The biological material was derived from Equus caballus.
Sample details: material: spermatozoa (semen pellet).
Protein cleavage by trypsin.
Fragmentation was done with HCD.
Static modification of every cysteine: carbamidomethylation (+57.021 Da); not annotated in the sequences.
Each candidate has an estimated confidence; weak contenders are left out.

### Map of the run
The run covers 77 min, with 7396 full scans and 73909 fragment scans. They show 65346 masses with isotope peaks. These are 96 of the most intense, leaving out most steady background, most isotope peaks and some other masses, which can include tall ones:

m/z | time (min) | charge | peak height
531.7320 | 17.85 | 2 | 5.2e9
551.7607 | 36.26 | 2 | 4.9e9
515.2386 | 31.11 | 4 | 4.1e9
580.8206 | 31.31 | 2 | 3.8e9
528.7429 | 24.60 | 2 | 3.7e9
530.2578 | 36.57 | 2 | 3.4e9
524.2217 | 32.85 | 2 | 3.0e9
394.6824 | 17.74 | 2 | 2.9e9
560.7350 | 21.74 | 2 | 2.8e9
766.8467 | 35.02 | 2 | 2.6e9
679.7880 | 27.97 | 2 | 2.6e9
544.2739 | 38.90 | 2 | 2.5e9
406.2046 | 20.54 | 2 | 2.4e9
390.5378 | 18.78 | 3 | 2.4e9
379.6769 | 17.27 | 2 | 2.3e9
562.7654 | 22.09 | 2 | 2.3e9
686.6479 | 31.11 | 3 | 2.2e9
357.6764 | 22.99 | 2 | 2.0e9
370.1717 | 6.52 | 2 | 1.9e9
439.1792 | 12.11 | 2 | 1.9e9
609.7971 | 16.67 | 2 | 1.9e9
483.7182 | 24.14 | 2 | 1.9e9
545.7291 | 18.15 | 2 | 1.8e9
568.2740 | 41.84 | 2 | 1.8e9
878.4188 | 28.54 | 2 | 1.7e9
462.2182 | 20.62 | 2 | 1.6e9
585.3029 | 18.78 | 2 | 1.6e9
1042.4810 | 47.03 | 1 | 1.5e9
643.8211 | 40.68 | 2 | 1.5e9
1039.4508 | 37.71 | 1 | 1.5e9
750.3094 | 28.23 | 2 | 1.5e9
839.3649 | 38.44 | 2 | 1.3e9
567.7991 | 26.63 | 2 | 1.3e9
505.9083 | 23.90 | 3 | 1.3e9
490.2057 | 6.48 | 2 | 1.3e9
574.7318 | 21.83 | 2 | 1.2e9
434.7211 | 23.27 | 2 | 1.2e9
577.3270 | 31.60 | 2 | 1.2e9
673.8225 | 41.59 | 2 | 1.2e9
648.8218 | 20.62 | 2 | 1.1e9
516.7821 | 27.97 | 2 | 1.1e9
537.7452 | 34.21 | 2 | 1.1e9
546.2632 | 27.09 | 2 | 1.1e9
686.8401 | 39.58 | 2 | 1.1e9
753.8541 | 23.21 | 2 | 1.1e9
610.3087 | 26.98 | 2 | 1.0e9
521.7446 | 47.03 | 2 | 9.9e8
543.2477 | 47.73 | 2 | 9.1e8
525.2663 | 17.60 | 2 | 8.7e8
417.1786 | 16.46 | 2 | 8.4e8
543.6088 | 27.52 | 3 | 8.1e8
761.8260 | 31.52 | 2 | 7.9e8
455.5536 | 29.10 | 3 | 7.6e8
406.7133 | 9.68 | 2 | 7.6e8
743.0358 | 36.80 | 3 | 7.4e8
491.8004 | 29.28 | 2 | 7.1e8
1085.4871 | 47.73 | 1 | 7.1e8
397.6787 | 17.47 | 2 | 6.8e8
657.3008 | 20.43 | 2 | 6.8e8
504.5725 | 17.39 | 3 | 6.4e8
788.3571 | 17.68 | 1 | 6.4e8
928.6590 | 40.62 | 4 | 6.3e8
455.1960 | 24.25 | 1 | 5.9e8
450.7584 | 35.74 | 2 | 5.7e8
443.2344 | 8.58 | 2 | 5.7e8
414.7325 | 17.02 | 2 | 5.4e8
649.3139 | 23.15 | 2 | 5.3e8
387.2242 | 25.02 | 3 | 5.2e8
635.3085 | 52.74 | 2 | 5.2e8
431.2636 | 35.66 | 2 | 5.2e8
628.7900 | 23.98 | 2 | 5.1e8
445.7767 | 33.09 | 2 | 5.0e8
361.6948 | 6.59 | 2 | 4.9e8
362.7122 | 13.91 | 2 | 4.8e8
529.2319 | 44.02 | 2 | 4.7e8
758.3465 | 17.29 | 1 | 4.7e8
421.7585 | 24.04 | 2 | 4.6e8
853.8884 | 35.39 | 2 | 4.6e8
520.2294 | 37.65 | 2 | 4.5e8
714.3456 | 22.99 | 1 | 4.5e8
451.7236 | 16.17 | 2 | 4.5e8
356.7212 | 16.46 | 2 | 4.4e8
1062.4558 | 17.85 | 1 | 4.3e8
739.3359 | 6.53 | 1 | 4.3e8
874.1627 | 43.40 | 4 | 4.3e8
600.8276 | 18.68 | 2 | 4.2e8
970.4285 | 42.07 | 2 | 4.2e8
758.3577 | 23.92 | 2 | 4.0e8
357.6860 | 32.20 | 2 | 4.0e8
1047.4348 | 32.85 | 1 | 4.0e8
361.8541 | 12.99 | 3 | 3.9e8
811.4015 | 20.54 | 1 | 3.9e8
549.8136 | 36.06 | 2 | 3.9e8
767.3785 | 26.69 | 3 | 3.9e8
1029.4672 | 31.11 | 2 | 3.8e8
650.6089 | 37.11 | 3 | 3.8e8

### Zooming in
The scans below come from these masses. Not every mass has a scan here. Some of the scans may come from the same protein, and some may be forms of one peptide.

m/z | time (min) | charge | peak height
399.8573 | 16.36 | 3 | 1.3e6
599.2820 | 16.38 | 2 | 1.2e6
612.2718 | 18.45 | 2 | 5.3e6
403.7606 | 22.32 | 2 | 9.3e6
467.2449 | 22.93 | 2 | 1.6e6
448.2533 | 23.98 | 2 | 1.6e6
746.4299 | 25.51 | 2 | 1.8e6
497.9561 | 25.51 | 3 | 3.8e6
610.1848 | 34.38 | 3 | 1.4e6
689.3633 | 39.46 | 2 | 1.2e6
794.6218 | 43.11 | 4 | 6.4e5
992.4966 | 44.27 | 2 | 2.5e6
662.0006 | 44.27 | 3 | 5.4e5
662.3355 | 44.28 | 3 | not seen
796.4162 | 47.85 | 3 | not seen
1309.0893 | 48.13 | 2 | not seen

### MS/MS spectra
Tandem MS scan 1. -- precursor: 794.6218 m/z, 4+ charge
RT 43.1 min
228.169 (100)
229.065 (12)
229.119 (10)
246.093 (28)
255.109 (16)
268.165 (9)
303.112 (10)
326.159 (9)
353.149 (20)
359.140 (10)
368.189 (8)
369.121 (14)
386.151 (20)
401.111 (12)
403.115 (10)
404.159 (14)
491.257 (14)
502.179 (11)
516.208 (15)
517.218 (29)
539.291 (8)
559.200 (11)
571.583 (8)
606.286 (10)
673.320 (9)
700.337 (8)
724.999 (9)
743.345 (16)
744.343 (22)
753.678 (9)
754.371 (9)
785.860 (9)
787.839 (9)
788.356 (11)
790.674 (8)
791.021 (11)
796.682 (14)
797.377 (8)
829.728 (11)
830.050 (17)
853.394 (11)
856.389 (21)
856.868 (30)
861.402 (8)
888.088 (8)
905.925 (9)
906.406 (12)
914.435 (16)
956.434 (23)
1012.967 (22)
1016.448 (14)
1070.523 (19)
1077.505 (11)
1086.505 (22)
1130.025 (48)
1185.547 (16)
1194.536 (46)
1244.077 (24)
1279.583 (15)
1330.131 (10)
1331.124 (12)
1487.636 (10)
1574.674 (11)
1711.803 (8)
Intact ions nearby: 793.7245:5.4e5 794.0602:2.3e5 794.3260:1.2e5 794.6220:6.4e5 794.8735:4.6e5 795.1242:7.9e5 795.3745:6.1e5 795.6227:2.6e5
Fragment assignments:
| m/z | ion |
|---|---|
| 491.257 | y4 |
| 606.286 | y5 |
| 743.345 | y6 |
| 1016.448 | y8 |
| 1487.636 | y13 |
| 1574.674 | y14 |
| 787.839 | y14 2+ |
| 956.434 | y17 2+ |
| 1012.967 | y18 2+ |
| 1086.505 | y19 2+ |
| 1130.025 | y20 2+ |
| 753.678 | y20 3+ |
| 1194.536 | y21 2+ |
| 796.682 | y21 3+ |
| 1244.077 | y22 2+ |
| 829.728 | y22 3+ |
| 1279.583 | y23 2+ |
| 853.394 | y23 3+ |
| 1330.131 | y24 2+ |
| 246.093 | b2 |
| 303.112 | b3 |
| 404.159 | b4 |
| 1077.505 | y19-H2O 2+ |
| 1185.547 | y21-H2O 2+ |
| 229.065 | b2-NH3 |
| 386.151 | b4-H2O |
| 229.119 | VE internal |
Candidate sequences: {"MNGTLTAVESFLTVHSGPEGMCIHDGTWK": "99%"}

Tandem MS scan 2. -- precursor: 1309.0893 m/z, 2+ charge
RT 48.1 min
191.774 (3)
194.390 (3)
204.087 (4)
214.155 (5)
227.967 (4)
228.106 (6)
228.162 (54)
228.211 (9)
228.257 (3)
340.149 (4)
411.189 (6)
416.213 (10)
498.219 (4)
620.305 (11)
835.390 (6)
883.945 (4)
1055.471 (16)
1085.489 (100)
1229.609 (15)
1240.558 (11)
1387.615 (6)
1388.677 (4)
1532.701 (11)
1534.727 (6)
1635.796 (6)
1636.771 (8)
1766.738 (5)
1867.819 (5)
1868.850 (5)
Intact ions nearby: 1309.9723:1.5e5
Fragment assignments:
| m/z | ion |
|---|---|
| 416.213 | y4 |
| 620.305 | y6 |
| 835.390 | y8 |
| 1055.471 | y10 |
| 1240.558 | y12 |
| 1387.615 | y13 |
| 1867.819 | y17 |
| 1868.850 | b17 |
| 340.149 | b3-NH3 |
| 411.189 | b4-NH3 |
| 498.219 | b5-NH3 |
| 214.155 | a2 |
Candidate sequences: {"QIDASSFTMTFFGQGYSQGFGPDK with an M+1 precursor": "90%"}

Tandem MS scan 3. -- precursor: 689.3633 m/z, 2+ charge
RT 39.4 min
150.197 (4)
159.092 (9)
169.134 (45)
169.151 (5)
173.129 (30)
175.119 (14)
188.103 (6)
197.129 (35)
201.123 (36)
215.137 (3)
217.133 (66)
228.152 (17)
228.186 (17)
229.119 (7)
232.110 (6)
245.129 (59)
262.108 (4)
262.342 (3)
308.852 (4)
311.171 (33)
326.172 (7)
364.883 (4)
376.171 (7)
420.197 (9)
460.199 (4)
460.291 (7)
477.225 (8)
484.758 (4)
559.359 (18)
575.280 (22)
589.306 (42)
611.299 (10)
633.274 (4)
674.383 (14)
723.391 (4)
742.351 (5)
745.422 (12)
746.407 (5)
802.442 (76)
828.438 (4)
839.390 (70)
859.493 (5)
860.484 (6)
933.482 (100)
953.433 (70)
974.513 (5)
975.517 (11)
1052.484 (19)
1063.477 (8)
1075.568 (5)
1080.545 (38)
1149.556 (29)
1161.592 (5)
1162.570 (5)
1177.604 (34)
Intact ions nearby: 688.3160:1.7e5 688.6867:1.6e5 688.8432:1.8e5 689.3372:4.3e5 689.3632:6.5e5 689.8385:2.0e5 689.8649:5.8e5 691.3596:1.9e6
Fragment assignments:
| m/z | ion |
|---|---|
| 175.119 | y1 |
| 460.291 | y4 |
| 559.359 | y5 |
| 674.383 | y6 |
| 745.422 | y7 |
| 802.442 | y8 |
| 933.482 | y9 |
| 1080.545 | y10 |
| 1177.604 | y11 |
| 589.306 | y11 2+ |
| 201.123 | b2 |
| 173.129 | a2 |
| 376.171 | PFM internal |
Candidate sequences: {"SIPFMGADVSVVR": "99%"}

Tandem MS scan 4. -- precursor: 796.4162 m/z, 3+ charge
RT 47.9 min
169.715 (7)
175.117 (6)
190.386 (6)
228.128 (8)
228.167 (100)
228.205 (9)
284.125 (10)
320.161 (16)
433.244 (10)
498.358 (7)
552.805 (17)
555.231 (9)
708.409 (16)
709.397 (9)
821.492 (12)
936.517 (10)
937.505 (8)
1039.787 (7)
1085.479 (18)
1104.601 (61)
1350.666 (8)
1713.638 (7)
Fragment assignments:
| m/z | ion |
|---|---|
| 175.117 | y1 |
| 708.409 | y6 |
| 821.492 | y7 |
| 936.517 | y8 |
| 1104.601 | y10 |
| 552.805 | y10 2+ |
| 320.161 | b3 |
| 433.244 | b4 |
| 284.125 | PAD internal |
Candidate sequences: {"GVYIVGSSGFDSIPADLGVIYTR with an M+1 precursor": "90%"}

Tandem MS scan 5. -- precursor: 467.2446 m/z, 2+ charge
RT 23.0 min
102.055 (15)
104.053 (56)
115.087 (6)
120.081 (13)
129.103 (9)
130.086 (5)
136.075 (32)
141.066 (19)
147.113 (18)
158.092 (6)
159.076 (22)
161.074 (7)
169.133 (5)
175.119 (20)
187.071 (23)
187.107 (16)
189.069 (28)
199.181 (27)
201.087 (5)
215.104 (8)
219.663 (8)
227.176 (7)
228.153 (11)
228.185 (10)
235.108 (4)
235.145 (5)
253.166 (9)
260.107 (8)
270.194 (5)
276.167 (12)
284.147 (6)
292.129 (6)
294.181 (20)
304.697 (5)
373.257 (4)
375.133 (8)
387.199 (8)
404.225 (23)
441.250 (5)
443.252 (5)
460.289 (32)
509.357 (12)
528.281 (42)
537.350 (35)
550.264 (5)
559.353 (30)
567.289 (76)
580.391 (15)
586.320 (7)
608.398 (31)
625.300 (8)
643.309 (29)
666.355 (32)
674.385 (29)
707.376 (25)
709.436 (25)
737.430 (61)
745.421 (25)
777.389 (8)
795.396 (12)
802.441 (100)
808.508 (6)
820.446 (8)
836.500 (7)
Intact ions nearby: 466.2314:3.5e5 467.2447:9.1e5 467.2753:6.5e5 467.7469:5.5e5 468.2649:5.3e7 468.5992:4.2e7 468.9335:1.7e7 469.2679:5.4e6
Against scan 3, this peptide measures about 444.24 Da lighter. Shared peaks include that scan's y1, y4, y5, y6, y7 and y8.
Fragment assignments:
| m/z | ion |
|---|---|
| 175.119 | y1 |
| 373.257 | y3 |
| 460.289 | y4 |
| 559.353 | y5 |
| 674.385 | y6 |
| 745.421 | y7 |
| 802.441 | y8 |
| 189.069 | b2 |
| 260.107 | b3 |
| 375.133 | b4 |
| 158.092 | y1-NH3 |
| 161.074 | a2 |
| 104.053 | immonium M |
Candidate sequences: {"MGADVSVVR": "99%"}

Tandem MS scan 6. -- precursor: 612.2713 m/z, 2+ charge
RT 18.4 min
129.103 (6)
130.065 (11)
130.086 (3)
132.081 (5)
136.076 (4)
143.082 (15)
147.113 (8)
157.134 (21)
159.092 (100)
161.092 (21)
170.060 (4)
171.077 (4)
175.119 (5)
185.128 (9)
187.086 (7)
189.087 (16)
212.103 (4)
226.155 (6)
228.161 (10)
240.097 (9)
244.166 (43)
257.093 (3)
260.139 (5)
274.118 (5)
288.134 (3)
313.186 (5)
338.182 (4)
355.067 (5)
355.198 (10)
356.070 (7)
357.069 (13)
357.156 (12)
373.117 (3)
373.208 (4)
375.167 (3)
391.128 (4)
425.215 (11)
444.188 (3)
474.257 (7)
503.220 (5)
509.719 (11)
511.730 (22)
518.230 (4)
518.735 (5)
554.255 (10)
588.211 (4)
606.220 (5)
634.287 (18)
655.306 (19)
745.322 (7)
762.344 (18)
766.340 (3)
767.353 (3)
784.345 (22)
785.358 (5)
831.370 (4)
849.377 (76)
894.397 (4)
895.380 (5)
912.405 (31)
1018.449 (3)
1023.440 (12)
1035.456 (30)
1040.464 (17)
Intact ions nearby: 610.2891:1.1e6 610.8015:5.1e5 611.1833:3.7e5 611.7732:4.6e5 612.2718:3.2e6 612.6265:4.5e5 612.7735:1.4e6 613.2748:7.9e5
Fragment assignments:
| m/z | ion |
|---|---|
| 147.113 | y1 |
| 244.166 | y2 |
| 373.208 | y3 |
| 474.257 | y4 |
| 634.287 | y5 |
| 762.344 | y6 |
| 849.377 | y7 |
| 1035.456 | y8 |
| 518.230 | y8 2+ |
| 189.087 | b2 |
| 375.167 | b3 |
| 129.103 | y1-H2O |
| 130.086 | y1-NH3 |
| 226.155 | y2-H2O |
| 355.198 | y3-H2O |
| 745.322 | y6-NH3 |
| 831.370 | y7-H2O |
| 509.719 | y8-NH3 2+ |
| 171.077 | b2-H2O |
| 357.156 | b3-H2O |
| 444.188 | b4-H2O |
| 161.092 | a2 |
| 260.139 | TW-CO internal |
| 274.118 | WS internal |
| 288.134 | TW internal |
| 373.117 | CTE-H2O internal |
| 391.128 | CTE internal |
| 159.092 | immonium W |
| 518.735 | y8 2+ isotope |
Candidate sequences: {"STWSQCTEPK": "99%"}

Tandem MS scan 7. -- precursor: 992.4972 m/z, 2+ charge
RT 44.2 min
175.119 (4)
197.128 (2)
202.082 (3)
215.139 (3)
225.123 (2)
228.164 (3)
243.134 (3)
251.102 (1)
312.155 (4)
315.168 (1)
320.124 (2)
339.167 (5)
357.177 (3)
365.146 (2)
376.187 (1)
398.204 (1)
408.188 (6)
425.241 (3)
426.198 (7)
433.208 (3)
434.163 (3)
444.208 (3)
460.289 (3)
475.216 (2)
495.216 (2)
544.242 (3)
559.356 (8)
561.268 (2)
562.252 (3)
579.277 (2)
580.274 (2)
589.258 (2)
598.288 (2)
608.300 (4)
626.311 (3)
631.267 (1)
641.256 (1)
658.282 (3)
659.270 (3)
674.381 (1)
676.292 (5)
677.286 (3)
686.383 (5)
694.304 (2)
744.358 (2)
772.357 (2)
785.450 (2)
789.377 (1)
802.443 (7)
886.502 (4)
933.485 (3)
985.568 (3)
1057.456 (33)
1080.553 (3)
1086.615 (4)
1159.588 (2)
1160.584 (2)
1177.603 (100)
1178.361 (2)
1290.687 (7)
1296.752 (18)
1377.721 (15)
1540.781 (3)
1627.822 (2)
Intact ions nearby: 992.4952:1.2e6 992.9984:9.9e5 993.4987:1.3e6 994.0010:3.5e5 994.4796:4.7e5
Compared with scan 3, the neutral mass is about 606.27 Da heavier. The peaks in common include scan 3's y1, y4, y5, y6, y8, y9, y10 and y11.
Fragment assignments:
| m/z | ion |
|---|---|
| 175.119 | y1 |
| 460.289 | y4 |
| 559.356 | y5 |
| 674.381 | y6 |
| 802.443 | y8 |
| 933.485 | y9 |
| 1080.553 | y10 |
| 1177.603 | y11 |
| 1290.687 | y12 |
| 1377.721 | y13 |
| 1540.781 | y14 |
| 1627.822 | y15 |
| 243.134 | b2 |
| 357.177 | b3 |
| 444.208 | b4 |
| 694.304 | b6 |
| 1159.588 | y11-H2O |
| 1160.584 | y11-NH3 |
| 225.123 | b2-H2O |
| 339.167 | b3-H2O |
| 426.198 | b4-H2O |
| 589.258 | b5-H2O |
| 676.292 | b6-H2O |
| 789.377 | b7-H2O |
| 215.139 | a2 |
| 202.082 | NS internal |
| 251.102 | SY internal |
| 315.168 | LNS internal |
| 365.146 | NSY internal |
Candidate sequences: {"ELNSYSIPFMGADVSVVR": "99%"}

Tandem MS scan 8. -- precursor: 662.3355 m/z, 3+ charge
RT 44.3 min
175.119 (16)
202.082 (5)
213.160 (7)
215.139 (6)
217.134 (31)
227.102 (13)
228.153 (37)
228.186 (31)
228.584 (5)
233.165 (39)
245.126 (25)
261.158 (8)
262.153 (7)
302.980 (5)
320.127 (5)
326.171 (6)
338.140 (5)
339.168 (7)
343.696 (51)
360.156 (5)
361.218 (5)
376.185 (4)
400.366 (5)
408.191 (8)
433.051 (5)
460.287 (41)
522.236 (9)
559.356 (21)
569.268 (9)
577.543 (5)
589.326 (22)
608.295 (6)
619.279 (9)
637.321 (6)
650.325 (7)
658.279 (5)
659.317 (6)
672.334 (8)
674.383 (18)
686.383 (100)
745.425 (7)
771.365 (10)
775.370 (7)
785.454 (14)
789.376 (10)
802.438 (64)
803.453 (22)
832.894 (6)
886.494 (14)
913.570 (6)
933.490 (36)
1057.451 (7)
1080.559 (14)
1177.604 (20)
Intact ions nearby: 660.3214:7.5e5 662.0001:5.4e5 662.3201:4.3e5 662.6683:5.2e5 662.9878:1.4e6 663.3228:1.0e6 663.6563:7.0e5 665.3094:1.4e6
Fragment assignments:
| m/z | ion |
|---|---|
| 175.119 | y1 |
| 460.287 | y4 |
| 559.356 | y5 |
| 674.383 | y6 |
| 745.425 | y7 |
| 802.438 | y8 |
| 933.490 | y9 |
| 1080.559 | y10 |
| 1177.604 | y11 |
| 339.168 | b3-H2O |
| 789.376 | b7-H2O |
| 215.139 | a2 |
Candidate sequences: {"ELNSYSIPFMGADVSVVR with an M+1 precursor": "99%"}

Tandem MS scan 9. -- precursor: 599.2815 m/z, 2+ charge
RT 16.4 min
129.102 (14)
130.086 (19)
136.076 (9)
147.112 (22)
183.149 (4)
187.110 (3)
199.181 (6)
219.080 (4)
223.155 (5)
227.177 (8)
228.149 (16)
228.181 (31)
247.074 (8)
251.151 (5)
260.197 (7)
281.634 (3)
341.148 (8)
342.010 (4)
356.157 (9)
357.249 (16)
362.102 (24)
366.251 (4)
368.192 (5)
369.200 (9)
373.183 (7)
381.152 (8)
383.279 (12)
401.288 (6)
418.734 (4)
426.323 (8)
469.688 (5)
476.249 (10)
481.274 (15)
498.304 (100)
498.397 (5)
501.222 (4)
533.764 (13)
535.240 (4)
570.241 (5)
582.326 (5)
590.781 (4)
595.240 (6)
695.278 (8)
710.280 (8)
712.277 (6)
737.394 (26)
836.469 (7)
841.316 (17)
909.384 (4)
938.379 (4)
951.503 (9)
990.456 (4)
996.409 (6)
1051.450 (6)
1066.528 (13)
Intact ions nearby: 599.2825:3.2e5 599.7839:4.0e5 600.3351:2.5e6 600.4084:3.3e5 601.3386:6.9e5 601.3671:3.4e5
Fragment assignments:
| m/z | ion |
|---|---|
| 147.112 | y1 |
| 260.197 | y2 |
| 357.249 | y3 |
| 737.394 | y6 |
| 369.200 | y6 2+ |
| 836.469 | y7 |
| 418.734 | y7 2+ |
| 951.503 | y8 |
| 476.249 | y8 2+ |
| 1066.528 | y9 |
| 533.764 | y9 2+ |
| 247.074 | b2 |
| 362.102 | b3 |
| 712.277 | b6 |
| 841.316 | b7 |
| 938.379 | b8 |
| 469.688 | b8 2+ |
| 1051.450 | b9 |
| 129.102 | y1-H2O |
| 130.086 | y1-NH3 |
| 582.326 | y5-H2O |
| 219.080 | a2 |
| 341.148 | NEP internal |
| 381.152 | HNE internal |
Candidate sequences: {"MDDVHNEPLK": "99%"}

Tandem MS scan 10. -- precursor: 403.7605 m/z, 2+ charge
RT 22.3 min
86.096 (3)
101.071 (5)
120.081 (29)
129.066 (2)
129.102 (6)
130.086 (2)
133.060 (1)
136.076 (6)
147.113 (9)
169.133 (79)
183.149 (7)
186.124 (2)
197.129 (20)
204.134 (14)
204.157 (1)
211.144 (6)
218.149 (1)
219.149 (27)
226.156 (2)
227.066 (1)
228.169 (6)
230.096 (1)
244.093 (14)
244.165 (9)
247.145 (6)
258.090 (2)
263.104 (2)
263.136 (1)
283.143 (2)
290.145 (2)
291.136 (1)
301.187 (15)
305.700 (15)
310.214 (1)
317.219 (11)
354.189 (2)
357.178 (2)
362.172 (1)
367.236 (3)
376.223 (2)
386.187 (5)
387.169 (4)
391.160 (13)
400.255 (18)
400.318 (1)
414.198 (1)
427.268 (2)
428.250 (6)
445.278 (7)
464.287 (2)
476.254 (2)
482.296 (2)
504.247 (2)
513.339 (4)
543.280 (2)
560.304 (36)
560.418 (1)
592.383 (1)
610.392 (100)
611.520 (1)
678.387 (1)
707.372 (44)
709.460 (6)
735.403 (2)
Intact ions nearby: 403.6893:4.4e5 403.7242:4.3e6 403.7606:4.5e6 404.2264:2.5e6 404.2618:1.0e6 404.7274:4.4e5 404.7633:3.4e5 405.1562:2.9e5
Fragment assignments:
| m/z | ion |
|---|---|
| 147.113 | y1 |
| 244.165 | y2 |
| 301.187 | y3 |
| 400.255 | y4 |
| 513.339 | y5 |
| 610.392 | y6 |
| 305.700 | y6 2+ |
| 709.460 | y7 |
| 197.129 | b2 |
| 129.102 | y1-H2O |
| 130.086 | y1-NH3 |
| 226.156 | y2-H2O |
| 169.133 | a2 |
| 183.149 | PI-CO internal |
| 211.144 | PI internal |
| 310.214 | VPI internal |
| 367.236 | PIVG internal |
| 464.287 | PIVGP internal |
| 86.096 | immonium L/I |
Candidate sequences: {"PVPIVGPK": "99%"}

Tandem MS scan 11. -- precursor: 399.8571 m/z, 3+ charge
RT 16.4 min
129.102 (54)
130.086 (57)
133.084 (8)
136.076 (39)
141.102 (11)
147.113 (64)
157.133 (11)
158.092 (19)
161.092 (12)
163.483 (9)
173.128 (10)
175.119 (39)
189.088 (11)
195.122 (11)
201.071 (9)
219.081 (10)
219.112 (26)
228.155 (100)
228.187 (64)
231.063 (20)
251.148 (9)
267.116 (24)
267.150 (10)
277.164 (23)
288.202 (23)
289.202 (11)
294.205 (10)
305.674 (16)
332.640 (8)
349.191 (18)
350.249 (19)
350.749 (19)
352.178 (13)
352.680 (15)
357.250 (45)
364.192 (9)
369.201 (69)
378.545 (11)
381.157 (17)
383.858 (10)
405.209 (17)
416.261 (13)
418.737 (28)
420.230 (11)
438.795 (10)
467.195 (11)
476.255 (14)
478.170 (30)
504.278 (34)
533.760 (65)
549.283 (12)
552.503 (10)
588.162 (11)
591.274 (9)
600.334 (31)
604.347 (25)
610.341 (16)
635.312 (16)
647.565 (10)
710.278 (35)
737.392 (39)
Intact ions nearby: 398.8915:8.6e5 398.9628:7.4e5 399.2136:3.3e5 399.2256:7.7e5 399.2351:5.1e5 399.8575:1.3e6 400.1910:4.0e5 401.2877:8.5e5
Same neutral mass as scan 9, at another charge and at about the same time. The peaks in common include that scan's y1, y3, y6, y6 2+, y7 2+, y8 2+ and y9 2+.
Fragment assignments:
| m/z | ion |
|---|---|
| 147.113 | y1 |
| 357.250 | y3 |
| 600.334 | y5 |
| 737.392 | y6 |
| 369.201 | y6 2+ |
| 418.737 | y7 2+ |
| 476.255 | y8 2+ |
| 533.760 | y9 2+ |
| 129.102 | y1-H2O |
| 130.086 | y1-NH3 |
| 219.081 | a2 |
Candidate sequences: {"MDDVHNEPLK": "99%"}

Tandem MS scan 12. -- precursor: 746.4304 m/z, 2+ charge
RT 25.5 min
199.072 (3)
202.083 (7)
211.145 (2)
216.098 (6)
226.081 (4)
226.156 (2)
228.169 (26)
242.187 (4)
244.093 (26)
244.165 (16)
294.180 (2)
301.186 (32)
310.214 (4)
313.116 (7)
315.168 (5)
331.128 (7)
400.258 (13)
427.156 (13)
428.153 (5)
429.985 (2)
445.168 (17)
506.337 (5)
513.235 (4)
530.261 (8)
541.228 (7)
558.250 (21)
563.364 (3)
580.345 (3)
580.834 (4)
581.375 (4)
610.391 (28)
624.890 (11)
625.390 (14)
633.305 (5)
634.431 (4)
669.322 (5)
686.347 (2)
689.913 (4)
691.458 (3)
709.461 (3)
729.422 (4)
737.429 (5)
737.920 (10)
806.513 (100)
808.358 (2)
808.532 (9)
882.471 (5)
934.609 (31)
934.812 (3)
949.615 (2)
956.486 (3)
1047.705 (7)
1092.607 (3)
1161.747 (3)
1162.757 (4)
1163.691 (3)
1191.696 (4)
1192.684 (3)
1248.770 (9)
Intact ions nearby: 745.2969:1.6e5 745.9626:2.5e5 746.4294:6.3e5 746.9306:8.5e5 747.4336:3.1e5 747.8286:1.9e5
Relative to scan 10, the neutral mass is about 685.34 Da heavier. Shared peaks include scan 10's y2, y3, y4, y6 and y7. Moved by the same mass: that scan's b2 to 882.471 (b8 here).
Fragment assignments:
| m/z | ion |
|---|---|
| 244.165 | y2 |
| 301.186 | y3 |
| 400.258 | y4 |
| 610.391 | y6 |
| 709.461 | y7 |
| 806.513 | y8 |
| 934.609 | y9 |
| 1047.705 | y10 |
| 1161.747 | y11 |
| 581.375 | y11 2+ |
| 1248.770 | y12 |
| 624.890 | y12 2+ |
| 244.093 | b2 |
| 331.128 | b3 |
| 445.168 | b4 |
| 558.250 | b5 |
| 686.347 | b6 |
| 882.471 | b8 |
| 1092.607 | b10 |
| 1191.696 | b11 |
| 226.156 | y2-H2O |
| 226.081 | b2-H2O |
| 313.116 | b3-H2O |
| 427.156 | b4-H2O |
| 541.228 | b5-NH3 |
| 669.322 | b6-NH3 |
| 216.098 | a2 |
| 530.261 | a5 |
| 737.429 | precursor-H2O 2+ |
| 737.920 | precursor-NH3 2+ |
| 202.083 | SN internal |
| 211.145 | PI internal |
| 242.187 | LK internal |
| 294.180 | PVP internal |
| 310.214 | VPI internal |
| 315.168 | SNL internal |
| 506.337 | PVPIV internal |
| 625.390 | y12 2+ isotope |
| 1162.757 | y11 isotope |
Candidate sequences: {"NESNLKPVPIVGPK": "99%"}

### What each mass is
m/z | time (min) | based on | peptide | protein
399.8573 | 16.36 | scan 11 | MDDVHNEPLK | ADAM9
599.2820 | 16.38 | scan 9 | MDDVHNEPLK | ADAM9
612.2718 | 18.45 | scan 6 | STWSQCTEPK | TM4SF1
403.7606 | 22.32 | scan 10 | PVPIVGPK | SCCPDH
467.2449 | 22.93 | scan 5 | MGADVSVVR | SCCPDH
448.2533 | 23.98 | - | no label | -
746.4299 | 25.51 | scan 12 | NESNLKPVPIVGPK | SCCPDH
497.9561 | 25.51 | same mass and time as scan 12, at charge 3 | NESNLKPVPIVGPK | SCCPDH
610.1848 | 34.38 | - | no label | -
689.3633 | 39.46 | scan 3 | SIPFMGADVSVVR | SCCPDH
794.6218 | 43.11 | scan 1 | MNGTLTAVESFLTVHSGPEGMCIHDGTWK | SCCPDH
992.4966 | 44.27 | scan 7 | ELNSYSIPFMGADVSVVR | SCCPDH
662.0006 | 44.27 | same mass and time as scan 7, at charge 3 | ELNSYSIPFMGADVSVVR | SCCPDH
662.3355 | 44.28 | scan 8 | ELNSYSIPFMGADVSVVR with an M+1 precursor | SCCPDH
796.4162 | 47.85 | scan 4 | GVYIVGSSGFDSIPADLGVIYTR with an M+1 precursor | SCCPDH
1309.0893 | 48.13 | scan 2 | QIDASSFTMTFFGQGYSQGFGPDK with an M+1 precursor | SCCPDH

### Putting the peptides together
- Scans 1, 2, 3, 4, 5, 7, 8, 10 and 12: 8 peptides of Saccharopine dehydrogenase-like oxidoreductase (SCCPDH, F6VHF2). These scans cover residues 280-302, 305-333, 350-363, 375-392 and 465-488 of its 564 residues.